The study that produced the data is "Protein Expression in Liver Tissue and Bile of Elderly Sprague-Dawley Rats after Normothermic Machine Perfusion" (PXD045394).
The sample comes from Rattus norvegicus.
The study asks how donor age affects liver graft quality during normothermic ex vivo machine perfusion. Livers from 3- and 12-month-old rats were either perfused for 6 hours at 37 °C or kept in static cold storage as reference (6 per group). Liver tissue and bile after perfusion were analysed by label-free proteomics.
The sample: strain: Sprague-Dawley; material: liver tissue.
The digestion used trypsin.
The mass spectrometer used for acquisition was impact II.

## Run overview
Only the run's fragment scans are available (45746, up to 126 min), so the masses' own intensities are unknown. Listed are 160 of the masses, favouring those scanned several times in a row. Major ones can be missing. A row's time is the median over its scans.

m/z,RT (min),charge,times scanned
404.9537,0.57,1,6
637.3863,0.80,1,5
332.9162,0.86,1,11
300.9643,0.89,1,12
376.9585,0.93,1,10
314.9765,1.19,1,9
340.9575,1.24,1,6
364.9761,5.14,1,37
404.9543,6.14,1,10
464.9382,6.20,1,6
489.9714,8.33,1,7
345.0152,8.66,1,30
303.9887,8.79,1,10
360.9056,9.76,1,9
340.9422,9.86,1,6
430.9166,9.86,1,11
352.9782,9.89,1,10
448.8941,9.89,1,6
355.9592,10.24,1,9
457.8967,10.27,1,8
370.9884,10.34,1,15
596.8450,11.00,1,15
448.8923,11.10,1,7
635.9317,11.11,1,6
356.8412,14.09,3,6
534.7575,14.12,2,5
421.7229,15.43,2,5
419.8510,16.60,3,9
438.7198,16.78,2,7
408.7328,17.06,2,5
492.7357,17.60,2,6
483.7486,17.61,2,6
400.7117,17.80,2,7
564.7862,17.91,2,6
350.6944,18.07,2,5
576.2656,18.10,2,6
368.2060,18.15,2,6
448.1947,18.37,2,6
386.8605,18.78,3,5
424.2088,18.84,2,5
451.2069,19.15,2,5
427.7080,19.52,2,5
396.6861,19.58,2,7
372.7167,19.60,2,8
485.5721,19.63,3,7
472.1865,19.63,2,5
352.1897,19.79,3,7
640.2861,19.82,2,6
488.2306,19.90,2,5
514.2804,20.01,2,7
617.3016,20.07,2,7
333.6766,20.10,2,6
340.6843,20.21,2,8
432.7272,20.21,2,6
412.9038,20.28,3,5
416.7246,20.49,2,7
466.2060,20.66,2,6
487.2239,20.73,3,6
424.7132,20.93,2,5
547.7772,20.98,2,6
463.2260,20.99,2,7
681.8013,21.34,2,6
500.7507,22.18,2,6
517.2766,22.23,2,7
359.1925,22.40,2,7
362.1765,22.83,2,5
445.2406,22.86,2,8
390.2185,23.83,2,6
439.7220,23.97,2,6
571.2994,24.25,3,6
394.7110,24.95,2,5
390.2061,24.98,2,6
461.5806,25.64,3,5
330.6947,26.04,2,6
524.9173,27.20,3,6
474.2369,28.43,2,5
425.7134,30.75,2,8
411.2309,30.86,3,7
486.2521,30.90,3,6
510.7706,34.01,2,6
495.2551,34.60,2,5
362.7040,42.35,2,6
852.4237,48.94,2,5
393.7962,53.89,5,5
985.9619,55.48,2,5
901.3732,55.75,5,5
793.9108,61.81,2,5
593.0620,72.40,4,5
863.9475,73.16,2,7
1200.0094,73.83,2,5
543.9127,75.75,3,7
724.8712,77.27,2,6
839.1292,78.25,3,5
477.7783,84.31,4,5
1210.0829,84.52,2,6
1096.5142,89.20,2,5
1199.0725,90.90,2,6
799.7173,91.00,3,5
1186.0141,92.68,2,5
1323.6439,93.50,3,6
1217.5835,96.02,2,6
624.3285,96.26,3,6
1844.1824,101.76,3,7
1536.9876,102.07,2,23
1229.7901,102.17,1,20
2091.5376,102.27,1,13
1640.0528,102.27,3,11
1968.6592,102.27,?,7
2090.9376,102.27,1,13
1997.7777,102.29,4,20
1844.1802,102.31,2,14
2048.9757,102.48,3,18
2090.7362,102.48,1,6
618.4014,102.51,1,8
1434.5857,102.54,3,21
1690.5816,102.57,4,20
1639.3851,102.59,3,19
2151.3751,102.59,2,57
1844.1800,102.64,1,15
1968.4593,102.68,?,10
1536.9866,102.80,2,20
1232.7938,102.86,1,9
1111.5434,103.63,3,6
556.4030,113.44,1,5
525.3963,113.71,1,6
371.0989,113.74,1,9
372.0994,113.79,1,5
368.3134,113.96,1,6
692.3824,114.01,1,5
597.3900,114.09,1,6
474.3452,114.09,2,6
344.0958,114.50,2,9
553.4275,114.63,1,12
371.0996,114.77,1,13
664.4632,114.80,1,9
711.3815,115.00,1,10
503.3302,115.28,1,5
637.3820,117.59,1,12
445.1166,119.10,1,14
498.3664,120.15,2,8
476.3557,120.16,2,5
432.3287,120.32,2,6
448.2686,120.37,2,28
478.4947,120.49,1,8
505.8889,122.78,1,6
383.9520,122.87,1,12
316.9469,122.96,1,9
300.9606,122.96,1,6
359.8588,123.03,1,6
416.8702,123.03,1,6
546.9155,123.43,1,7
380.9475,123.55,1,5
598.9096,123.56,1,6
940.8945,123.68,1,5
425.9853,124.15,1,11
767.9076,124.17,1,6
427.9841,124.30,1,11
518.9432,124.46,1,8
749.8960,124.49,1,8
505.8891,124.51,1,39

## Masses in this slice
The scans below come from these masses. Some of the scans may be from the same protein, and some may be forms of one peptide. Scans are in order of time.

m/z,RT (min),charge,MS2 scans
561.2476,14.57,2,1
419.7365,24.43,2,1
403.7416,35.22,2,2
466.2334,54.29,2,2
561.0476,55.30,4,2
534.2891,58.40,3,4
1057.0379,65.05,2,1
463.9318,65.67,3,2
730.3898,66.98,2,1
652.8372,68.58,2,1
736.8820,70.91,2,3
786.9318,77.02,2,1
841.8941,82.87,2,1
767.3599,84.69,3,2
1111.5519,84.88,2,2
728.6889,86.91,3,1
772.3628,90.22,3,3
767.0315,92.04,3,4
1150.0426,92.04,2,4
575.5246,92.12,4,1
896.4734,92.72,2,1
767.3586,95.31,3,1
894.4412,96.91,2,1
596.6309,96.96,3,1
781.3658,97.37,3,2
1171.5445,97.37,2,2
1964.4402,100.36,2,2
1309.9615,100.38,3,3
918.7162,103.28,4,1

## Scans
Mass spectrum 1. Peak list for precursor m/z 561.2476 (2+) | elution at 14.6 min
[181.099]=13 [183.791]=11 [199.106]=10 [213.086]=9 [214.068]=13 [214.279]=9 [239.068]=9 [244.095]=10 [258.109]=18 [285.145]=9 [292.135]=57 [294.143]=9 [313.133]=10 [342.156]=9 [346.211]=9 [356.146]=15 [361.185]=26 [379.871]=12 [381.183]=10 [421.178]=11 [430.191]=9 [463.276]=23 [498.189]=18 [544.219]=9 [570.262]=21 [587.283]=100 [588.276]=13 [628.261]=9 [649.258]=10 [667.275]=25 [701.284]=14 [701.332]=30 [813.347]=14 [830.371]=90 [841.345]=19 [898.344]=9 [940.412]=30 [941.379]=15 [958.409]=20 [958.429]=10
Best hit: YQENPEEGR
Estimated confidence: very strong, 99%
Runners-up: none
Protein: a variant or close relative of Flavin-containing monooxygenase 5 (Fmo5, Q8K4C0)
Annotation: [(244.10, "int. EN"), (258.11, "int. QE"), (285.15, "y5-H2O²⁺"), (292.14, "b2"), (294.14, "y5²⁺"), (342.16, "y6-H2O²⁺"), (356.15, "int. PEE"), (361.19, "y3"), (421.18, "b3"), (570.26, "y5-NH3"), (587.28, "y5"), (701.33, "y6"), (813.35, "y7-NH3"), (830.37, "y7"), (940.41, "y8-H2O"), (958.43, "y8")]

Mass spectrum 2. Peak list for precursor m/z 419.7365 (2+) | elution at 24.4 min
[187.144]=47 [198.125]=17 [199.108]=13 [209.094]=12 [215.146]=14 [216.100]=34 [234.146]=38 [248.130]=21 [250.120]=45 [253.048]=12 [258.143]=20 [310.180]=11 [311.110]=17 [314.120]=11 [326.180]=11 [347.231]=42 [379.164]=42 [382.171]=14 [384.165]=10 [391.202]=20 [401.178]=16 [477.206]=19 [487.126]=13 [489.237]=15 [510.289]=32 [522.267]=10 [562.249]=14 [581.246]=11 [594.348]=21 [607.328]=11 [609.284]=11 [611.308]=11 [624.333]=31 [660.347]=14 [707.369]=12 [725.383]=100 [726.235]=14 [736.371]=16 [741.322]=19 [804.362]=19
Best hit: ITNYLSK
Estimated confidence: very strong, 98%
Runners-up: none
Protein: Flavin-containing monooxygenase 5 (Fmo5, Q8K4C0)
Annotation: [(187.14, "a2"), (234.15, "y2"), (347.23, "y3"), (379.16, "int. TNY"), (510.29, "y4"), (624.33, "y5"), (707.37, "y6-H2O"), (725.38, "y6")]

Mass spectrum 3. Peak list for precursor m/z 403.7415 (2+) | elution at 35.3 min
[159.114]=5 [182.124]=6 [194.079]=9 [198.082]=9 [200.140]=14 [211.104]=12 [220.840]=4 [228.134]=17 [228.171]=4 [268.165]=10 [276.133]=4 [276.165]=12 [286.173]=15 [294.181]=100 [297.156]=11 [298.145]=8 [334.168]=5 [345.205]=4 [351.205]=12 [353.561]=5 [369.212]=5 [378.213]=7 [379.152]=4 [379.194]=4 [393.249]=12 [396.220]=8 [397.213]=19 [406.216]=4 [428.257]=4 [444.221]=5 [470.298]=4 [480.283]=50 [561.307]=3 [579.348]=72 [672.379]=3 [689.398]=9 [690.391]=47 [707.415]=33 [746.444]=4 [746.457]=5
Best hit: VQVSVFK
Estimated confidence: very strong, 99%
Runners-up: none
Protein: Argininosuccinate synthase (Ass1, P09034)
Annotation: [(200.14, "a2"), (228.13, "b2"), (268.17, "int. VSV-H2O"), (286.17, "int. VSV"), (294.18, "y2"), (345.21, "y6-H2O²⁺"), (393.25, "y3"), (396.22, "b4-H2O"), (480.28, "y4"), (579.35, "y5"), (689.40, "y6-H2O")]

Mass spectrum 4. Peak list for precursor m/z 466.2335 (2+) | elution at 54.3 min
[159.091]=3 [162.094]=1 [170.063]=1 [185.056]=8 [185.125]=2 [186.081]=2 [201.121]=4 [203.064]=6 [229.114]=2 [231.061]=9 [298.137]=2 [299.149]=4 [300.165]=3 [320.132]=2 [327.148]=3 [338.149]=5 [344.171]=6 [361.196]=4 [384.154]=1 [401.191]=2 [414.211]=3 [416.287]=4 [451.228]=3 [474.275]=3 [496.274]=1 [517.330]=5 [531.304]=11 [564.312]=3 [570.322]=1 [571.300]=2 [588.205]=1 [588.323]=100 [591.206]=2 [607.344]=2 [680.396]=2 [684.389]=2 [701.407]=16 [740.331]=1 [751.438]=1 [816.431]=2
Best hit: DDIGGLWR
Estimated confidence: very strong, 99%
Runners-up: none
Protein: Flavin-containing monooxygenase 5 (Fmo5, Q8K4C0)
Annotation: [(159.09, "W immonium"), (203.06, "a2"), (231.06, "b2"), (344.17, "y2-NH3"), (361.20, "y2"), (414.21, "int. GGLW"), (474.28, "y3"), (531.30, "y4"), (571.30, "y5-NH3"), (588.32, "y5"), (684.39, "y6-NH3"), (701.41, "y6"), (816.43, "y7")]

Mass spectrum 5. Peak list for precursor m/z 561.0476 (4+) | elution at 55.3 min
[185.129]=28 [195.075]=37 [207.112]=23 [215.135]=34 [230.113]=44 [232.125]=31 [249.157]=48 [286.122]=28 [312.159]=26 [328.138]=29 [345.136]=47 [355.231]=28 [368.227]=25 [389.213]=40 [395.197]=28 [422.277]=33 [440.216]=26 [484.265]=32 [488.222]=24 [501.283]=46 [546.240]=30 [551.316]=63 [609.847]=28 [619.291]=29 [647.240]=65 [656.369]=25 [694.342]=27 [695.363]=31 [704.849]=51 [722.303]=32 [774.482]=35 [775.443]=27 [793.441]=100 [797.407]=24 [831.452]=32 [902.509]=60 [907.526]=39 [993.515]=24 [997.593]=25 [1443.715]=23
Best hit: TQDPAKAPNTPDVLEIEFKK
Estimated confidence: strong, 90%
Runners-up: none
Protein: Argininosuccinate synthase (Ass1, P09034)
Annotation: [(230.11, "b2"), (312.16, "b6-H2O²⁺"), (345.14, "b3"), (368.23, "int. PAKA"), (422.28, "y3"), (551.32, "y4"), (694.34, "b7-H2O"), (775.44, "y6-H2O"), (793.44, "y6")]

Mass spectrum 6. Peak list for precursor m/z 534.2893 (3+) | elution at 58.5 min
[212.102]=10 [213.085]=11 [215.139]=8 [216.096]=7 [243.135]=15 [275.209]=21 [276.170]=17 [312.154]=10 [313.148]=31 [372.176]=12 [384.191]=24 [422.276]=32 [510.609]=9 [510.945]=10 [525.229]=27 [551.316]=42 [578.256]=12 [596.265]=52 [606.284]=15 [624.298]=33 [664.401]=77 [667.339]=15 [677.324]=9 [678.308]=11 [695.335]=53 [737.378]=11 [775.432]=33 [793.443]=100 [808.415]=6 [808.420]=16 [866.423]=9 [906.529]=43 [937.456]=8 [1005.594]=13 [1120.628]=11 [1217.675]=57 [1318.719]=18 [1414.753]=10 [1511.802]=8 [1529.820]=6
Compared with scan 5, the neutral mass is about 640.32 Da lighter. Shared peaks include scan 5's y3, y4 and y6.
Best hit: APNTPDVLEIEFKK
Estimated confidence: very strong, 99%
Runners-up: none
Protein: Argininosuccinate synthase (Ass1, P09034)
Annotation: [(212.10, "int. PN"), (213.09, "int. PD"), (215.14, "int. LE-CO"), (216.10, "int. NT"), (243.14, "int. LE"), (275.21, "y2"), (276.17, "int. FK"), (312.15, "int. PDV"), (313.15, "int. PNT"), (372.18, "int. EIE"), (384.19, "b4"), (422.28, "y3"), (510.61, "y13³⁺"), (510.95, "y13³⁺ M+1"), (525.23, "int. PNTPD"), (551.32, "y4"), (578.26, "b6-H2O"), (596.27, "b6"), (624.30, "int. PNTPDV"), (664.40, "y5"), (667.34, "a7"), (677.32, "b7-H2O"), (678.31, "b7-NH3"), (695.34, "b7"), (775.43, "y6-H2O"), (793.44, "y6"), (808.42, "b8"), (906.53, "y7"), (937.46, "b9"), (1005.59, "y8"), (1120.63, "y9"), (1217.68, "y10"), (1318.72, "y11"), (1414.75, "y12-H2O"), (1511.80, "y13-H2O"), (1529.82, "y13")]

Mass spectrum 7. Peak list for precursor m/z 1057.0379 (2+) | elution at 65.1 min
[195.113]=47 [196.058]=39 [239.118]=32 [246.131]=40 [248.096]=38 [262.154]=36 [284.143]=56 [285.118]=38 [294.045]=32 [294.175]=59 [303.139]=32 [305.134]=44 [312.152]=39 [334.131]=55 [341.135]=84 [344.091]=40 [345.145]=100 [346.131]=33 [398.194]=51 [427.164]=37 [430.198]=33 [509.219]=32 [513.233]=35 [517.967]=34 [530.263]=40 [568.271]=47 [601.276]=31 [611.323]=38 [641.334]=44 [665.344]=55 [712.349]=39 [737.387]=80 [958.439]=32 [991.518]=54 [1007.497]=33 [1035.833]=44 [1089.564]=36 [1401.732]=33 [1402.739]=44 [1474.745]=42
Against scan 5, the neutral mass is about 128.10 Da lighter. The peaks in common include that scan's b3. Moved by the same mass: scan 5's y3 to 294.18 (y2 here), y6 to 665.34 (y5 here).
Best hit: TQDPAKAPNTPDVLEIEFK
Estimated confidence: strong, 90%
Runners-up: none
Protein: Argininosuccinate synthase (Ass1, P09034)
Annotation: [(294.18, "y2"), (312.15, "int. PDV"), (345.15, "b3"), (513.23, "b5"), (641.33, "b6"), (665.34, "y5"), (712.35, "b7"), (1007.50, "b10-NH3"), (1089.56, "y9"), (1401.73, "y12"), (1402.74, "y12 M+1")]

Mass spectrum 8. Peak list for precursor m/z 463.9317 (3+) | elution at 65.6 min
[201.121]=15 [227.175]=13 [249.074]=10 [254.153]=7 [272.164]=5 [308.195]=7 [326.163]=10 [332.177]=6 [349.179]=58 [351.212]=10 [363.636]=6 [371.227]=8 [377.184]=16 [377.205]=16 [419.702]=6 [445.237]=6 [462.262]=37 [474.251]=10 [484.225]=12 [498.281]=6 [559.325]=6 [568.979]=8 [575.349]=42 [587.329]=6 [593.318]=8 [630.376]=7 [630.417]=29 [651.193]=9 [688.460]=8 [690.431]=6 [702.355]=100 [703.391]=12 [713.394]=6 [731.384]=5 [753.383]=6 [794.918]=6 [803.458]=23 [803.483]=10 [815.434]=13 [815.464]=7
Best hit: RGYPIDILLSSR
Estimated confidence: very strong, 99%
Runners-up: none
Protein: Flavin-containing monooxygenase 5 (Fmo5, Q8K4C0)
Annotation: [(201.12, "int. LS"), (227.18, "int. IL"), (349.18, "y3"), (445.24, "y4-NH3"), (462.26, "y4"), (474.25, "b4"), (575.35, "y5"), (587.33, "b5"), (702.36, "b6"), (803.46, "y7"), (815.43, "b7")]

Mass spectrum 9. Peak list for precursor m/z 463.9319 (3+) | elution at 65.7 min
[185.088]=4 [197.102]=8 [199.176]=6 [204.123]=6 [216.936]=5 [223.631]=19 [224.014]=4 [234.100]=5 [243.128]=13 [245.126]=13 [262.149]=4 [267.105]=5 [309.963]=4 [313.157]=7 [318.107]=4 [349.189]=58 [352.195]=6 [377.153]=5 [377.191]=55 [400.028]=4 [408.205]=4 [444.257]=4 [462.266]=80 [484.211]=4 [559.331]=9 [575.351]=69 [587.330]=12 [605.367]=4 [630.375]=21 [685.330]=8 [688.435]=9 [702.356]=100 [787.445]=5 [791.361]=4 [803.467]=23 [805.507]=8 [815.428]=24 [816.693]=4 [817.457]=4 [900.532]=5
The same precursor as scan 8 and at about the same time. The peaks in common include scan 8's b5, b6, b7, y4, y5 and y7.
Best hit: RGYPIDILLSSR
Estimated confidence: very strong, 99%
Runners-up: none
Protein: Flavin-containing monooxygenase 5 (Fmo5, Q8K4C0)
Annotation: [(197.10, "b2-NH3"), (245.13, "y2-NH3"), (262.15, "y2"), (349.19, "y3"), (377.19, "b3"), (444.26, "y4-H2O"), (462.27, "y4"), (559.33, "a5"), (575.35, "y5"), (587.33, "b5"), (685.33, "b6-NH3"), (688.44, "y6"), (702.36, "b6"), (787.45, "a7"), (803.47, "y7"), (815.43, "b7")]

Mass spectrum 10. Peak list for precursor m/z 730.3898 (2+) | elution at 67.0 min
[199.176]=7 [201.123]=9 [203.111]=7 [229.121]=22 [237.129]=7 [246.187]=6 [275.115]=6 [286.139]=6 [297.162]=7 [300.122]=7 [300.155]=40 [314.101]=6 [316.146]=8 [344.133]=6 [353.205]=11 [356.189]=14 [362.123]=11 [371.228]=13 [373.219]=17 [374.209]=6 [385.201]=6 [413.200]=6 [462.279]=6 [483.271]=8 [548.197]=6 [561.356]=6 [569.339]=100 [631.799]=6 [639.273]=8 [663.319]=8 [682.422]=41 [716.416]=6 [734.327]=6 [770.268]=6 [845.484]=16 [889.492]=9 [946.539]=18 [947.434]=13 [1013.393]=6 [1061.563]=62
Best hit: LDAVDTYIPVPTR
Estimated confidence: very strong, 99%
Runners-up: none
Protein: Elongation factor Tu, mitochondrial (Tufm, P85834)
Annotation: [(201.12, "a2"), (229.12, "b2"), (286.14, "int. DAV"), (300.16, "b3"), (356.19, "y3-NH3"), (373.22, "y3"), (374.21, "int. YIP"), (569.34, "y5"), (682.42, "y6"), (845.48, "y7"), (946.54, "y8"), (1061.56, "y9")]

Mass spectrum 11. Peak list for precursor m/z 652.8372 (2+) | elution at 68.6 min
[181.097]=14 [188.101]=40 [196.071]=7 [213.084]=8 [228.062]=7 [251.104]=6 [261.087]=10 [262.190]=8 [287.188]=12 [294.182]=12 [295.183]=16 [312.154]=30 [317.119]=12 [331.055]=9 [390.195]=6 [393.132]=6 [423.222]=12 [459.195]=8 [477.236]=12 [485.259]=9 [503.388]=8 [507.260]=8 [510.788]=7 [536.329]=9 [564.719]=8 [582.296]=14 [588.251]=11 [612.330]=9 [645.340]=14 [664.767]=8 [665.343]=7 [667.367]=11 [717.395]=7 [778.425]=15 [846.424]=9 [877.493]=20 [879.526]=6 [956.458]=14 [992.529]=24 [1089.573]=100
Relative to scan 7, the neutral mass is about 808.40 Da lighter. The peaks in common include that scan's y2, y5 and y9.
Best hit: NTPDVLEIEFK
Estimated confidence: very strong, 99%
Runners-up: none
Protein: Argininosuccinate synthase (Ass1, P09034)
Annotation: [(188.10, "a2"), (213.08, "int. PD"), (294.18, "y2"), (312.15, "int. PDV"), (423.22, "y3"), (485.26, "int. LEIE"), (665.34, "y5"), (778.43, "y6"), (877.49, "y7"), (992.53, "y8"), (1089.57, "y9")]

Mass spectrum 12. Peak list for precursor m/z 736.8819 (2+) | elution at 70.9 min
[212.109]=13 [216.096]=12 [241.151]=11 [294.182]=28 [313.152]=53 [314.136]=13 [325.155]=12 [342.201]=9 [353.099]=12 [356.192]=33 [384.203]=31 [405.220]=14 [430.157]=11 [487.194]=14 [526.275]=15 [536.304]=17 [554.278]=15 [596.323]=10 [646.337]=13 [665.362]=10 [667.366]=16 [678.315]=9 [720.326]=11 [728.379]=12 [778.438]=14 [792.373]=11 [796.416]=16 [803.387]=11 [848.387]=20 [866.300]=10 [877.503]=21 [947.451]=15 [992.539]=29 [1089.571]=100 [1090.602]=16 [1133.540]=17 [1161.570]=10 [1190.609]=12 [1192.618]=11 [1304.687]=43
Against scan 6, the neutral mass is about 128.10 Da lighter. Shifted by that mass: scan 6's y3 to 294.18 (y2 here), y5 to 536.30 (y4 here), y6 to 665.36 (y5 here), y7 to 778.44 (y6 here), y8 to 877.50 (y7 here).
Best hit: APNTPDVLEIEFK
Estimated confidence: very strong, 99%
Runners-up: none
Protein: Argininosuccinate synthase (Ass1, P09034)
Annotation: [(294.18, "y2"), (313.15, "int. PNT"), (314.14, "int. TPD"), (342.20, "int. VLE"), (405.22, "y3-H2O"), (536.30, "y4"), (665.36, "y5"), (667.37, "int. PDVLEI"), (678.32, "b7-NH3"), (728.38, "precursor-NH3²⁺"), (778.44, "y6"), (877.50, "y7"), (992.54, "y8"), (1089.57, "y9"), (1161.57, "b11-H2O"), (1190.61, "y10"), (1304.69, "y11")]

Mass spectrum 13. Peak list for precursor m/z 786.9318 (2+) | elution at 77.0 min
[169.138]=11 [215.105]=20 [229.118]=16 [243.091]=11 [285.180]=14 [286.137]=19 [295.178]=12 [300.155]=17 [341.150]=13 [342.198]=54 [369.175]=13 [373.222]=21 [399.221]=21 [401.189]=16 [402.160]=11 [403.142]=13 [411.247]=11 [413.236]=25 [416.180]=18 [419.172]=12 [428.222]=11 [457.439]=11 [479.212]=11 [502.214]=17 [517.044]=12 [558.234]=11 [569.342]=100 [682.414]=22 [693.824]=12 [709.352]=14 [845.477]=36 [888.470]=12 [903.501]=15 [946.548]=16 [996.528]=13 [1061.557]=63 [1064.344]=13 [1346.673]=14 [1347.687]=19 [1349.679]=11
Compared with scan 10, the neutral mass is about 113.08 Da heavier. The peaks in common include scan 10's y3, y5, y6, y7, y8 and y9. Moved by the same mass: that scan's b2 to 342.20 (b3 here), b3 to 413.24 (b4 here).
Best hit: LLDAVDTYIPVPTR
Estimated confidence: very strong, 99%
Runners-up: none
Protein: Elongation factor Tu, mitochondrial (Tufm, P85834)
Annotation: [(229.12, "int. LD"), (286.14, "int. DAV"), (300.16, "int. LDA"), (342.20, "b3"), (373.22, "y3"), (399.22, "int. LDAV"), (413.24, "b4"), (479.21, "int. VDTY"), (569.34, "y5"), (682.41, "y6"), (845.48, "y7"), (946.55, "y8"), (1061.56, "y9"), (1346.67, "y12"), (1347.69, "y12 M+1")]

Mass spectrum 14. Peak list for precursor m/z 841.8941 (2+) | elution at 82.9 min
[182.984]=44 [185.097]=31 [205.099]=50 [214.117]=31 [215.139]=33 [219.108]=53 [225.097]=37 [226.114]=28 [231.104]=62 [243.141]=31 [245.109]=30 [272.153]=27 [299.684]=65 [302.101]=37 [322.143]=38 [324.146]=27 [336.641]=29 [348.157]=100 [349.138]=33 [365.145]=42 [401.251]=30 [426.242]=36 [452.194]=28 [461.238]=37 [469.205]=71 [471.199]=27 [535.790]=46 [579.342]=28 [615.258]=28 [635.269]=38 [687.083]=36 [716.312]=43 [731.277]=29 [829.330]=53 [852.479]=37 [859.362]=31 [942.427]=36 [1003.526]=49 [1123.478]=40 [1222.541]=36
Best hit: FAELVYTGFWHSPE
Estimated confidence: strong, 90%
Runners-up: none
Protein: Argininosuccinate synthase (Ass1, P09034)
Annotation: [(219.11, "b2"), (245.11, "y2"), (348.16, "b3"), (461.24, "b4"), (469.21, "y4"), (859.36, "y7"), (942.43, "y8-H2O"), (1123.48, "y9"), (1222.54, "y10")]

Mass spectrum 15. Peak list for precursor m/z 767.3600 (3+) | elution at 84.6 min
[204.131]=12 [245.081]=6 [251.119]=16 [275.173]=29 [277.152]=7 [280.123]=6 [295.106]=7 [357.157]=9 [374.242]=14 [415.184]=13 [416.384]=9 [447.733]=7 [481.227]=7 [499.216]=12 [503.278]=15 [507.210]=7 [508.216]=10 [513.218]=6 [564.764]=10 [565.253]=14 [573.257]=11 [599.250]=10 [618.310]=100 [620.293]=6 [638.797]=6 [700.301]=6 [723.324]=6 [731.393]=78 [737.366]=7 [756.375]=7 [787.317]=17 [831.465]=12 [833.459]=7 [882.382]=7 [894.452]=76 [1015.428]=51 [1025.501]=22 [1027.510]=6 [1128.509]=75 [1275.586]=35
Best hit: DGTTHSTSLDLFMYLN(+0.98)EVAGK
Estimated confidence: very strong, 99%
Runners-up: none
Protein: Argininosuccinate synthase (Ass1, P09034)
Annotation: [(204.13, "y2"), (275.17, "y3"), (374.24, "y4"), (415.18, "int. N(+0.98)EVA"), (447.73, "y8²⁺"), (499.22, "b10-H2O²⁺"), (503.28, "y5"), (508.22, "b10²⁺"), (564.76, "b11²⁺"), (599.25, "b6"), (618.31, "y6"), (700.30, "b7"), (731.39, "y7"), (787.32, "b8"), (882.38, "b9-H2O"), (894.45, "y8"), (1015.43, "b10"), (1025.50, "y9"), (1128.51, "b11"), (1275.59, "b12")]

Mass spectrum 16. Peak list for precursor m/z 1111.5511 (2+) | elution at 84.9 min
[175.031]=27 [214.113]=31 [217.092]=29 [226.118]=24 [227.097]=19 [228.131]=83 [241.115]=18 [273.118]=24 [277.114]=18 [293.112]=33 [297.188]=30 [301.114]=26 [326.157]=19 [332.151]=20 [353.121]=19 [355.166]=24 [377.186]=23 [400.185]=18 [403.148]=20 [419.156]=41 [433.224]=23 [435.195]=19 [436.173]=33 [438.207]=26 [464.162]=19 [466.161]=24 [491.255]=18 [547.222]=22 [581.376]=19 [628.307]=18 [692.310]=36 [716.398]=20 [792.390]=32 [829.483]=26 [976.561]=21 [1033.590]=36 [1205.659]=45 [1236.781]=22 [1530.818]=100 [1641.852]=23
Best hit: VQGDYEPIDATGFININSLR
Estimated confidence: strong, 90%
Runners-up: none
Protein: Argininosuccinate synthase (Ass1, P09034)
Annotation: [(228.13, "b2"), (301.11, "int. QGD"), (400.19, "b4"), (716.40, "y6"), (829.48, "y7"), (976.56, "y8"), (1033.59, "y9"), (1205.66, "y11"), (1530.82, "y14"), (1641.85, "y15-H2O")]

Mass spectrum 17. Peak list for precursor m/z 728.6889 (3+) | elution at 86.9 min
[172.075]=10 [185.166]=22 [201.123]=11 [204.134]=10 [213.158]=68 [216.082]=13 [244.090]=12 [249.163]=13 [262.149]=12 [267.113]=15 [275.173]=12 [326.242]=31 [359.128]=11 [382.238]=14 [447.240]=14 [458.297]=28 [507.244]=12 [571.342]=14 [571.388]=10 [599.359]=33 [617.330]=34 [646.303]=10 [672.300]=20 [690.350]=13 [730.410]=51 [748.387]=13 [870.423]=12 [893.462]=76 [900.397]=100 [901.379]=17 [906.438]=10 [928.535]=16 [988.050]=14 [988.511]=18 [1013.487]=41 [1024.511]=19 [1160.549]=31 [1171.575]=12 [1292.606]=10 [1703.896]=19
Best hit: GTTHSTSLDLFMYLNEVAGK
Estimated confidence: strong, 90%
Runners-up: none
Protein: Argininosuccinate synthase (Ass1, P09034)
Annotation: [(201.12, "int. SL"), (204.13, "y2"), (244.09, "int. NE"), (275.17, "y3"), (447.24, "y8²⁺"), (507.24, "b10²⁺"), (617.33, "y6"), (646.30, "b12²⁺"), (672.30, "b7"), (730.41, "y7"), (748.39, "y13-NH3²⁺"), (893.46, "y8"), (900.40, "b9"), (1013.49, "b10"), (1024.51, "y9"), (1160.55, "b11"), (1171.58, "y10")]

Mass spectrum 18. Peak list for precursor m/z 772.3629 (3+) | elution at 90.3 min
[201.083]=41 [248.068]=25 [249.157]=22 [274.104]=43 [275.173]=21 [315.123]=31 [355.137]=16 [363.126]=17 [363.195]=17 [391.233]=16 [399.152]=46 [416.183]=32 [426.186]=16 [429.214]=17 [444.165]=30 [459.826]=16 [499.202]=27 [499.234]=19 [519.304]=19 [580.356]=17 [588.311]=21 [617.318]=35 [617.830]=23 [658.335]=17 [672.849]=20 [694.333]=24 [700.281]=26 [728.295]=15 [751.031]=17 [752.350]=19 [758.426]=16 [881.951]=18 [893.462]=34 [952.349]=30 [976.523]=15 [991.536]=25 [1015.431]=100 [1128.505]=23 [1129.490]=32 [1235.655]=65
Compared with scan 15, the neutral mass is about 15.01 Da heavier. Recurring here: scan 15's b10, b11 and y3.
Best hit: DGTTHSTSLDLFM(+15.99)YLNEVAGK
Estimated confidence: strong, 90%
Runners-up: none
Protein: Argininosuccinate synthase (Ass1, P09034)
Annotation: [(274.10, "b3"), (275.17, "y3"), (499.20, "b10-H2O²⁺"), (617.32, "y6"), (700.28, "b7"), (751.03, "precursor-CH4SO³⁺"), (893.46, "y8"), (1015.43, "b10"), (1128.51, "b11")]

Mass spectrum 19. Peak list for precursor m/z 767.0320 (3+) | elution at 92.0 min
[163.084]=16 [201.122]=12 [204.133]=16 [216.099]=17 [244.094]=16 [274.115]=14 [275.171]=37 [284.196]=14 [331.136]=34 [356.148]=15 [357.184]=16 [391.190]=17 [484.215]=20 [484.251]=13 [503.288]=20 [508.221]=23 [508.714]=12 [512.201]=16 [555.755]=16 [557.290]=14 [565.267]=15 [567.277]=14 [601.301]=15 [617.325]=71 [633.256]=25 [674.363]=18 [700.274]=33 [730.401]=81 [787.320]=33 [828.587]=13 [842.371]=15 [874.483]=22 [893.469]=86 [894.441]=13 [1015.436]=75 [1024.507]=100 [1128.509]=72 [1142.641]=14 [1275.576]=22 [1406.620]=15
Compared with scan 15, this peptide measures about 0.98 Da lighter. Shared peaks include scan 15's b8, b10, b10²⁺, b11, b12, y2, y3 and y5. Moved by the same mass: scan 15's y6 to 617.33, y7 to 730.40, y8 to 893.47, y9 to 1024.51.
Best hit: DGTTHSTSLDLFMYLNEVAGK
Estimated confidence: very strong, 99%
Runners-up: none
Protein: Argininosuccinate synthase (Ass1, P09034)
Annotation: [(201.12, "int. SL"), (204.13, "y2"), (244.09, "int. NE"), (275.17, "y3"), (484.22, "a5"), (503.29, "y5"), (508.22, "b10²⁺"), (512.20, "b5"), (555.76, "b11-H2O²⁺"), (617.33, "y6"), (730.40, "y7"), (787.32, "b8"), (893.47, "y8"), (894.44, "y16²⁺"), (1015.44, "b10"), (1024.51, "y9"), (1128.51, "b11"), (1275.58, "b12"), (1406.62, "b13")]

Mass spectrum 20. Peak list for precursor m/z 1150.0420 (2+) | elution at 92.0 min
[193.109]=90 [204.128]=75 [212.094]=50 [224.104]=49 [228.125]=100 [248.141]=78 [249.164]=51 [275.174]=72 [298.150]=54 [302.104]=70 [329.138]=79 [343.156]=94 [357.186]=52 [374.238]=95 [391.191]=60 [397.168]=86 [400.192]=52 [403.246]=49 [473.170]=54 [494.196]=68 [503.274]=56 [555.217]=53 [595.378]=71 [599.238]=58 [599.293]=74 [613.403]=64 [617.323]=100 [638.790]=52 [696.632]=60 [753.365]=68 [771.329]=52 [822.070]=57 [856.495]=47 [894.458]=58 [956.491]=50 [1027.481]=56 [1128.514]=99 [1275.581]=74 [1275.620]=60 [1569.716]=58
The same neutral mass as scan 19, at another charge and at about the same time. Recurring here: that scan's b11, b12, y3, y6 and y16²⁺.
Best hit: DGTTHSTSLDLFMYLNEVAGK
Estimated confidence: strong, 90%
Runners-up: none
Protein: Argininosuccinate synthase (Ass1, P09034)
Annotation: [(275.17, "y3"), (374.24, "y4"), (494.20, "b5-H2O"), (503.27, "y5"), (599.24, "b6"), (617.32, "y6"), (894.46, "y16²⁺"), (1128.51, "b11"), (1275.58, "b12")]

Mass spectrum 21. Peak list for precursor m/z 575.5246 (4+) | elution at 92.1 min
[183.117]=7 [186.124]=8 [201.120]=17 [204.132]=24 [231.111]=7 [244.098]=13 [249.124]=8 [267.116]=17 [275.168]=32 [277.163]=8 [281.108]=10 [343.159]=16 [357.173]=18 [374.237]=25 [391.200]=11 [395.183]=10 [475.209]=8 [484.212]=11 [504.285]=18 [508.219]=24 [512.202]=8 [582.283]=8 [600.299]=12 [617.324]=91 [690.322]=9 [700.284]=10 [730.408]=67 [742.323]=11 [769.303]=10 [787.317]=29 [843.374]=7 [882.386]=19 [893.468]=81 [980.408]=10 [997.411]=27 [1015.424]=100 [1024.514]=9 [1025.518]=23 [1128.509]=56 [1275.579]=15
Same neutral mass as scan 20, at another charge and at about the same time. The peaks in common include that scan's b11, b12, y3, y4 and y6.
Best hit: DGTTHSTSLDLFMYLNEVAGK
Estimated confidence: very strong, 99%
Runners-up: none
Protein: Argininosuccinate synthase (Ass1, P09034)
Annotation: [(186.12, "y2-H2O"), (201.12, "int. SL"), (204.13, "y2"), (275.17, "y3"), (343.16, "int. NEV"), (357.17, "int. LNE"), (374.24, "y4"), (484.21, "a5"), (508.22, "b10²⁺"), (512.20, "b5"), (600.30, "y6-NH3"), (617.32, "y6"), (700.28, "b7"), (730.41, "y7"), (769.30, "b8-H2O"), (787.32, "b8"), (882.39, "b9-H2O"), (893.47, "y8"), (997.41, "b10-H2O"), (1015.42, "b10"), (1024.51, "y9"), (1128.51, "b11"), (1275.58, "b12")]

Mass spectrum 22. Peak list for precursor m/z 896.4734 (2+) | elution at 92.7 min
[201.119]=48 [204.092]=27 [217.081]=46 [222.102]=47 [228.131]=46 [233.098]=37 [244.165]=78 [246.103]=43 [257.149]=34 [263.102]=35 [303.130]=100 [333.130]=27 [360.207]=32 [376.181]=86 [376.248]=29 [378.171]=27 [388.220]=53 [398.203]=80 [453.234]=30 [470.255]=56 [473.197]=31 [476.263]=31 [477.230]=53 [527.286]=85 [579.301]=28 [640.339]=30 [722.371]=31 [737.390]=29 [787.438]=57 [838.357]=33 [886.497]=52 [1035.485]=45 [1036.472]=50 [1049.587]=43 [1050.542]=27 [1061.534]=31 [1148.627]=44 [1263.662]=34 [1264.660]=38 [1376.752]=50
Best hit: STGGILDVYVFLGPEPK
Estimated confidence: very strong, 99%
Runners-up: none
Protein: Lysosomal alpha-glucosidase (Gaa, Q6P7A9)
Annotation: [(244.17, "y2"), (303.13, "b4"), (398.20, "b5-H2O"), (453.23, "y4-NH3"), (470.26, "y4"), (477.23, "int. DVYV"), (527.29, "y5"), (787.44, "y7"), (886.50, "y8"), (1049.59, "y9"), (1148.63, "y10"), (1263.66, "y11"), (1264.66, "y11 M+1"), (1376.75, "y12")]

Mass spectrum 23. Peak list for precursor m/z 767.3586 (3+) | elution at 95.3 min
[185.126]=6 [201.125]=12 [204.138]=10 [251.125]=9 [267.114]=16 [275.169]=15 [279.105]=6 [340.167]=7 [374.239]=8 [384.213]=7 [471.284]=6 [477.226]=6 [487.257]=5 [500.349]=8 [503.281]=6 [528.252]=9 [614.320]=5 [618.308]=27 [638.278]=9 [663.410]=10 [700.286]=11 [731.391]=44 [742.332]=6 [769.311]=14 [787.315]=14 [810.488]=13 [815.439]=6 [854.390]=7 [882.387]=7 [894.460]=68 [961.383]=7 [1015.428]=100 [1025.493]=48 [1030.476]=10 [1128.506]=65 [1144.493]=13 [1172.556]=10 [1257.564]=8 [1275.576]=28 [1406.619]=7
The same precursor as scan 15, but 11 min later. Recurring here: that scan's b12, y3, y4, y5, y6, y7, y8 and y9.
Best hit: DGTTHSTSLDLFMYLN(+0.98)EVAGK
Estimated confidence: very strong, 99%
Runners-up: none
Protein: Argininosuccinate synthase (Ass1, P09034)
Annotation: [(275.17, "y3"), (374.24, "y4"), (503.28, "y5"), (618.31, "y6"), (700.29, "b7"), (731.39, "y7"), (769.31, "b8-H2O"), (787.32, "b8"), (882.39, "b9-H2O"), (894.46, "y8"), (1015.43, "b10"), (1025.49, "y9"), (1128.51, "b11"), (1172.56, "y10"), (1257.56, "b12-H2O"), (1275.58, "b12"), (1406.62, "b13")]

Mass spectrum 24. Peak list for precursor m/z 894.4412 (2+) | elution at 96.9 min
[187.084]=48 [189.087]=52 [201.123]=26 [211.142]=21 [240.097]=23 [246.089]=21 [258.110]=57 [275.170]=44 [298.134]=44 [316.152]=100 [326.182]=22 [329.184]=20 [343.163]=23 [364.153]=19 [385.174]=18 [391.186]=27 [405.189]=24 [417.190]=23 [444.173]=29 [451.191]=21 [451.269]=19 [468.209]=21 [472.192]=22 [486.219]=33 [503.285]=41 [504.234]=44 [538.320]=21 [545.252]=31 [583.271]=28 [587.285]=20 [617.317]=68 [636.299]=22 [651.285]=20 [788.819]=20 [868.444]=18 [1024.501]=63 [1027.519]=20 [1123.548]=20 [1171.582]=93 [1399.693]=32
Relative to scan 17, this peptide measures about 396.18 Da lighter. The peaks in common include scan 17's y3 and y9. Moved by the same mass: scan 17's b10 to 617.32 (b6 here).
Best hit: STSLDLFMYLNEVAGK
Estimated confidence: very strong, 99%
Runners-up: none
Protein: Argininosuccinate synthase (Ass1, P09034)
Annotation: [(189.09, "b2"), (258.11, "b3-H2O"), (275.17, "y3"), (316.15, "int. SLD"), (343.16, "int. NEV"), (486.22, "b5-H2O"), (503.29, "y5"), (504.23, "b5"), (617.32, "b6"), (1024.50, "y9"), (1171.58, "b10"), (1399.69, "y12")]

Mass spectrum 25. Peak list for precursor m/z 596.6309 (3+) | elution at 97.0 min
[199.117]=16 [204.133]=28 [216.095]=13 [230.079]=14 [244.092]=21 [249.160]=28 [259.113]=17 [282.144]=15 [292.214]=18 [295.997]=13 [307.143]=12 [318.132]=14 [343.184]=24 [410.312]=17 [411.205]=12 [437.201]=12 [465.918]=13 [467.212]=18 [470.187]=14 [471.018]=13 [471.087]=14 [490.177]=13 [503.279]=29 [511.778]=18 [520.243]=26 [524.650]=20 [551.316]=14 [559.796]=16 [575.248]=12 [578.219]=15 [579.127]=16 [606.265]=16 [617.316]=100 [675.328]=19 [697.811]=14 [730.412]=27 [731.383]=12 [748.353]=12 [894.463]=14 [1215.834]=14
Relative to scan 17, the neutral mass is about 396.17 Da lighter. Shared peaks include scan 17's y2 and y7. Moved by the same mass: that scan's b10 to 617.32 (b6 here).
Best hit: STSLDLFMYLNEVAGK
Estimated confidence: weak, 55%
Runners-up: anything else, weak, 45%
Protein: Argininosuccinate synthase (Ass1, P09034), if the peptide is right
Annotation: [(204.13, "y2"), (503.28, "y5"), (520.24, "int. YLNE"), (617.32, "b6"), (730.41, "y7")]

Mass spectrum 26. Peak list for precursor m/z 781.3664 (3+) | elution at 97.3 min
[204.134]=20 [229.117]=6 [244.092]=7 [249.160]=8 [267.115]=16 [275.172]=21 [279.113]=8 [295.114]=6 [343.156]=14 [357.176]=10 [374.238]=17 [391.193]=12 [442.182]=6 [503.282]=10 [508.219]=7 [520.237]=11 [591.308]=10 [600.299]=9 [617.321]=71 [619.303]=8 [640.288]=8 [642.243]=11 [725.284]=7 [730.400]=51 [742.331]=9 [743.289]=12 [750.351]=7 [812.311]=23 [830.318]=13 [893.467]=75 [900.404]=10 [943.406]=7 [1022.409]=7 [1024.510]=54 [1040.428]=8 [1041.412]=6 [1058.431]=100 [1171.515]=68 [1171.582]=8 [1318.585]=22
Against scan 19, the neutral mass is about 43.00 Da heavier. The peaks in common include that scan's y2, y3, y5, y6, y7, y8 and y9. Moved by the same mass: that scan's b8 to 830.32, b10 to 1058.43, b11 to 1171.52, b12 to 1318.59.
Best hit: (+43.01)-DGTTHSTSLDLFMYLNEVAGK
Estimated confidence: weak, 60%
Runners-up: anything else, weak, 40%
Protein: Argininosuccinate synthase (Ass1, P09034), if the peptide is right
Annotation: [(204.13, "y2"), (229.12, "int. LD"), (244.09, "int. NE"), (275.17, "y3"), (279.11, "int. FM"), (343.16, "int. NEV"), (357.18, "int. LNE"), (374.24, "y4"), (391.19, "int. YLN"), (503.28, "y5"), (520.24, "int. YLNE"), (600.30, "y6-NH3"), (617.32, "y6"), (642.24, "b6"), (725.28, "b7-H2O"), (730.40, "y7"), (743.29, "b7"), (812.31, "b8-H2O"), (830.32, "b8"), (893.47, "y8"), (943.41, "b9"), (1024.51, "y9"), (1040.43, "b10-H2O"), (1058.43, "b10"), (1171.52, "b11"), (1171.58, "y10"), (1318.59, "b12")]

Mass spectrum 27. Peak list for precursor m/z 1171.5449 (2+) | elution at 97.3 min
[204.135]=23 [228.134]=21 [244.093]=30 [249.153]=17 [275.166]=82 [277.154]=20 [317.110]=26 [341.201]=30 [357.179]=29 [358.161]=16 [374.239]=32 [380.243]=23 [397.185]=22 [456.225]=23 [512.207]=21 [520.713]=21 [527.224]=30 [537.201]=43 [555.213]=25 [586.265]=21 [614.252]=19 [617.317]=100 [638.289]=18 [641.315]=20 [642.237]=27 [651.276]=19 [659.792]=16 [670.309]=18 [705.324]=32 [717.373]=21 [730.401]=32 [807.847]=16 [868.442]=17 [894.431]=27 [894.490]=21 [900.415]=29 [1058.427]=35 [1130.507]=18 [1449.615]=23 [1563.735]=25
Compared with scan 19, this peptide measures about 43.00 Da heavier. The peaks in common include scan 19's y2, y3, y6, y7 and y16²⁺. Moved by the same mass: that scan's b5 to 555.21, b10 to 1058.43, b13 to 1449.62.
Best hit: (+43.01)-DGTTHSTSLDLFMYLNEVAGK
Estimated confidence: moderate, 75%
Runners-up: anything else, very weak, 25%
Protein: Argininosuccinate synthase (Ass1, P09034), if the peptide is right
Annotation: [(204.14, "y2"), (275.17, "y3"), (277.15, "int. YL"), (317.11, "b3"), (374.24, "y4"), (520.71, "b10-H2O²⁺"), (537.20, "b5-H2O"), (555.21, "b5"), (586.27, "b11²⁺"), (617.32, "y6"), (642.24, "b6"), (659.79, "b12²⁺"), (730.40, "y7"), (894.43, "y16²⁺"), (1058.43, "b10"), (1449.62, "b13")]

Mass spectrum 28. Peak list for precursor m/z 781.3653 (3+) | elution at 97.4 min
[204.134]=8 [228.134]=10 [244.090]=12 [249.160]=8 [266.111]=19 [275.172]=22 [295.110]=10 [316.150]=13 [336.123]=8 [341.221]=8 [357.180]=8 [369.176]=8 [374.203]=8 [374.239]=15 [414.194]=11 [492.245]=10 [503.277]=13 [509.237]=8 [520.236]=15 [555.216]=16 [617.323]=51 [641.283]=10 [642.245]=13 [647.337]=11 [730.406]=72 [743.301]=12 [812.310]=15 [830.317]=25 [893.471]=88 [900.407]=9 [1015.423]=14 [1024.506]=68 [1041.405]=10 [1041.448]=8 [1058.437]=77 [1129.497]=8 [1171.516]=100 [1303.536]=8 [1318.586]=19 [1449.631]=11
Against scan 19, this peptide measures about 43.00 Da heavier. Recurring here: that scan's y2, y3, y5, y6, y7, y8 and y9. Shifted by that mass: scan 19's b8 to 830.32, b10 to 1058.44, b11 to 1171.52, b12 to 1318.59, b13 to 1449.63.
Best hit: (+43.01)-DGTTHSTSLDLFMYLNEVAGK
Estimated confidence: moderate, 70%
Runners-up: anything else, very weak, 30%
Protein: Argininosuccinate synthase (Ass1, P09034), if the peptide is right
Annotation: [(204.13, "y2"), (228.13, "int. LN"), (244.09, "int. NE"), (275.17, "y3"), (295.11, "int. MY"), (316.15, "int. SLD"), (374.24, "y4"), (503.28, "y5"), (520.24, "int. YLNE"), (555.22, "b5"), (617.32, "y6"), (642.25, "b6"), (730.41, "y7"), (743.30, "b7"), (812.31, "b8-H2O"), (830.32, "b8"), (893.47, "y8"), (1024.51, "y9"), (1058.44, "b10"), (1171.52, "b11"), (1318.59, "b12"), (1449.63, "b13")]

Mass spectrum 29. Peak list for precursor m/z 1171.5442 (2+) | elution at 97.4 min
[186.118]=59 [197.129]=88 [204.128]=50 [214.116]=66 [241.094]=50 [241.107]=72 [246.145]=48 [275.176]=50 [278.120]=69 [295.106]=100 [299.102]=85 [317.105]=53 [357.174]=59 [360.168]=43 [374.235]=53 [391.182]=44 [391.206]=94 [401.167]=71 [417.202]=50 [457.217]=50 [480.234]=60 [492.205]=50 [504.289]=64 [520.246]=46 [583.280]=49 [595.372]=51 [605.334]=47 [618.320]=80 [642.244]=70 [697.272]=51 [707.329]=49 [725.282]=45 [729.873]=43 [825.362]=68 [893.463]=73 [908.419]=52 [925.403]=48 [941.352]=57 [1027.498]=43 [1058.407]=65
Best hit: (+43.01)-DGTTHSTSLDLFMYLNEVAGK
Estimated confidence: very weak, 35%
Runners-up: anything else, moderate, 65%
Protein: Argininosuccinate synthase (Ass1, P09034), if the peptide is right
Annotation: [(299.10, "b3-H2O"), (317.11, "b3"), (357.17, "int. LNE"), (374.24, "y4"), (642.24, "b6"), (725.28, "b7-H2O"), (893.46, "y8"), (925.40, "b9-H2O"), (1058.41, "b10")]

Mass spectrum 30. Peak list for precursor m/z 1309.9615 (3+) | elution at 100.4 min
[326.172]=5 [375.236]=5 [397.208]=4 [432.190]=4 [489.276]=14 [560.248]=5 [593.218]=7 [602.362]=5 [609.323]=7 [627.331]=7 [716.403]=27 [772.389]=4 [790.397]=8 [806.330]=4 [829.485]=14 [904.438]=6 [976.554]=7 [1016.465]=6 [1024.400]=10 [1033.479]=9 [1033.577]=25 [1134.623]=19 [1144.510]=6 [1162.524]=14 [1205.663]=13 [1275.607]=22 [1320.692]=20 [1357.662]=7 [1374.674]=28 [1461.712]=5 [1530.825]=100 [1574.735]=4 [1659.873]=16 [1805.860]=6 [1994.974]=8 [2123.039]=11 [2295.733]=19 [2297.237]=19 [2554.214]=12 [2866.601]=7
Against scan 16, the neutral mass is about 1705.78 Da heavier. Recurring here: scan 16's y6, y7, y8, y9, y11 and y14.
Best hit: ESPLSLYNEELVSMNVQGDYEPIDATGFININSLR
Estimated confidence: very strong, 99%
Runners-up: none
Protein: Argininosuccinate synthase (Ass1, P09034)
Annotation: [(326.17, "int. PID"), (375.24, "y3"), (397.21, "int. PIDA"), (432.19, "int. VSMN"), (489.28, "y4"), (602.36, "y5"), (609.32, "b6-H2O"), (627.33, "b6"), (716.40, "y6"), (772.39, "b7-H2O"), (790.40, "b7"), (829.49, "y7"), (904.44, "b8"), (976.55, "y8"), (1016.47, "b9-NH3"), (1033.48, "b9"), (1033.58, "y9"), (1134.62, "y10"), (1144.51, "b10-H2O"), (1162.52, "b10"), (1205.66, "y11"), (1275.61, "b11"), (1320.69, "y12"), (1357.66, "b12-NH3"), (1374.67, "b12"), (1461.71, "b13"), (1530.83, "y14"), (1574.74, "b14-H2O"), (1659.87, "y15"), (1805.86, "b16"), (1994.97, "y18"), (2123.04, "y19"), (2554.21, "y23")]

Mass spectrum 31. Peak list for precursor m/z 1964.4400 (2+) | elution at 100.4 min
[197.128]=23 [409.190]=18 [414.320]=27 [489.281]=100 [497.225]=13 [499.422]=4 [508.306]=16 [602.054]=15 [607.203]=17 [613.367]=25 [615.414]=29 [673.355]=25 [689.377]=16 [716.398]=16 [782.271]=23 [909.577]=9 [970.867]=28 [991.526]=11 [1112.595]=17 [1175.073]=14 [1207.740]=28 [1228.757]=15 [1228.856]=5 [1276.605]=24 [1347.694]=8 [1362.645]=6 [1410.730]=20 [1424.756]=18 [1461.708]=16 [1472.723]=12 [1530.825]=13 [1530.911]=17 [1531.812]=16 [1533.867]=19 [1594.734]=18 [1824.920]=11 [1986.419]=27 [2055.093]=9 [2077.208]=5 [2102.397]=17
Same neutral mass as scan 30, in a different charge state and at about the same time. Recurring here: scan 30's b13, y4, y6 and y14.
Best hit: ESPLSLYNEELVSMNVQGDYEPIDATGFININSLR
Estimated confidence: weak, 60%
Runners-up: anything else, weak, 40%
Protein: Argininosuccinate synthase (Ass1, P09034), if the peptide is right
Annotation: [(489.28, "y4"), (716.40, "y6"), (1461.71, "b13"), (1530.83, "y14")]

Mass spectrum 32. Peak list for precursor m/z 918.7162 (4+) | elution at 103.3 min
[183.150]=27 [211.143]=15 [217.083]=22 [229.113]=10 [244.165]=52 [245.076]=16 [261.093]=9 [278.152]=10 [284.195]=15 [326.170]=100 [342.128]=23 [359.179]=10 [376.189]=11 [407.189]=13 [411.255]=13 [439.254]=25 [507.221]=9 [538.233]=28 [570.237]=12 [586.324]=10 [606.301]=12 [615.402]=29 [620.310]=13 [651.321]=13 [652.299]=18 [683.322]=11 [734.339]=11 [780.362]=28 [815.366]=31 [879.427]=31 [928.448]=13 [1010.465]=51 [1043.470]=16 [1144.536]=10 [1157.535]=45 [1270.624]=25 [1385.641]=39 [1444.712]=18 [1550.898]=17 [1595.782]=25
Best hit: HTIQGDYIDTMEEIADLVGVRPNLLSLAFTDPK
Estimated confidence: weak, 60%
Runners-up: anything else, weak, 40%
Protein: Flavin-containing monooxygenase 5 (Fmo5, Q8K4C0), if the peptide is right
Annotation: [(244.17, "y2"), (652.30, "b6"), (815.37, "b7"), (928.45, "b8"), (1043.47, "b9"), (1144.54, "b10")]

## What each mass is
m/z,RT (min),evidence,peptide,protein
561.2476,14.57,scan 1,YQENPEEGR,a variant or close relative of Fmo5
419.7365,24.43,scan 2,ITNYLSK,Fmo5
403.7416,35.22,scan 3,VQVSVFK,Ass1
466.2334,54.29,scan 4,DDIGGLWR,Fmo5
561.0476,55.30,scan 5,TQDPAKAPNTPDVLEIEFKK,Ass1
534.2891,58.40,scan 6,APNTPDVLEIEFKK,Ass1
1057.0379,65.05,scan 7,TQDPAKAPNTPDVLEIEFK,Ass1
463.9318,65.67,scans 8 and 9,RGYPIDILLSSR,Fmo5
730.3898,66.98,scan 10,LDAVDTYIPVPTR,Tufm
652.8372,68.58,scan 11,NTPDVLEIEFK,Ass1
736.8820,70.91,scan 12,APNTPDVLEIEFK,Ass1
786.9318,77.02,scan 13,LLDAVDTYIPVPTR,Tufm
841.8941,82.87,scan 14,FAELVYTGFWHSPE,Ass1
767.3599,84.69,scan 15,DGTTHSTSLDLFMYLN(+0.98)EVAGK,Ass1
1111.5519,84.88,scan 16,VQGDYEPIDATGFININSLR,Ass1
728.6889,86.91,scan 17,GTTHSTSLDLFMYLNEVAGK,Ass1
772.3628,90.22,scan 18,DGTTHSTSLDLFM(+15.99)YLNEVAGK,Ass1
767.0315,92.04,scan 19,DGTTHSTSLDLFMYLNEVAGK,Ass1
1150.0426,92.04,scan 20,DGTTHSTSLDLFMYLNEVAGK,Ass1
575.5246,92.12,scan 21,DGTTHSTSLDLFMYLNEVAGK,Ass1
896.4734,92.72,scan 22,STGGILDVYVFLGPEPK,Gaa
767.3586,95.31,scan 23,DGTTHSTSLDLFMYLN(+0.98)EVAGK,Ass1
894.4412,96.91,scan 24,STSLDLFMYLNEVAGK,Ass1
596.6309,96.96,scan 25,STSLDLFMYLNEVAGK (uncertain),"Ass1, if the peptide is right"
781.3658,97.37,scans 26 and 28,(+43.01)-DGTTHSTSLDLFMYLNEVAGK (uncertain),"Ass1, if the peptide is right"
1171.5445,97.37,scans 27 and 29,(+43.01)-DGTTHSTSLDLFMYLNEVAGK (uncertain),"Ass1, if the peptide is right"
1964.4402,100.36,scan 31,ESPLSLYNEELVSMNVQGDYEPIDATGFININSLR (uncertain),"Ass1, if the peptide is right"
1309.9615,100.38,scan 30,ESPLSLYNEELVSMNVQGDYEPIDATGFININSLR,Ass1
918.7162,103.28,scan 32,HTIQGDYIDTMEEIADLVGVRPNLLSLAFTDPK (uncertain),"Fmo5, if the peptide is right"

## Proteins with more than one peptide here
- Scans 1, 2, 4, 8 and 9: 4 peptides of Flavin-containing monooxygenase 5 (Fmo5, Q8K4C0) or of its close relatives. Scan 32 may belong here too.
- Scans 3, 5, 6, 7, 11, 12, 14, 15, 16, 17, 18, 19, 20, 21, 23, 24 and 30: 12 peptides of Argininosuccinate synthase (Ass1, P09034). These scans cover residues 210-229, 240-260, 317-330, 349-355 and 364-398 of its 412 residues. Scans 25, 26, 27, 28, 29 and 31 may belong here too.
- Scans 10 and 13: 2 peptides of Elongation factor Tu, mitochondrial (Tufm, P85834). These scans cover residues 239-252 of its 452 residues.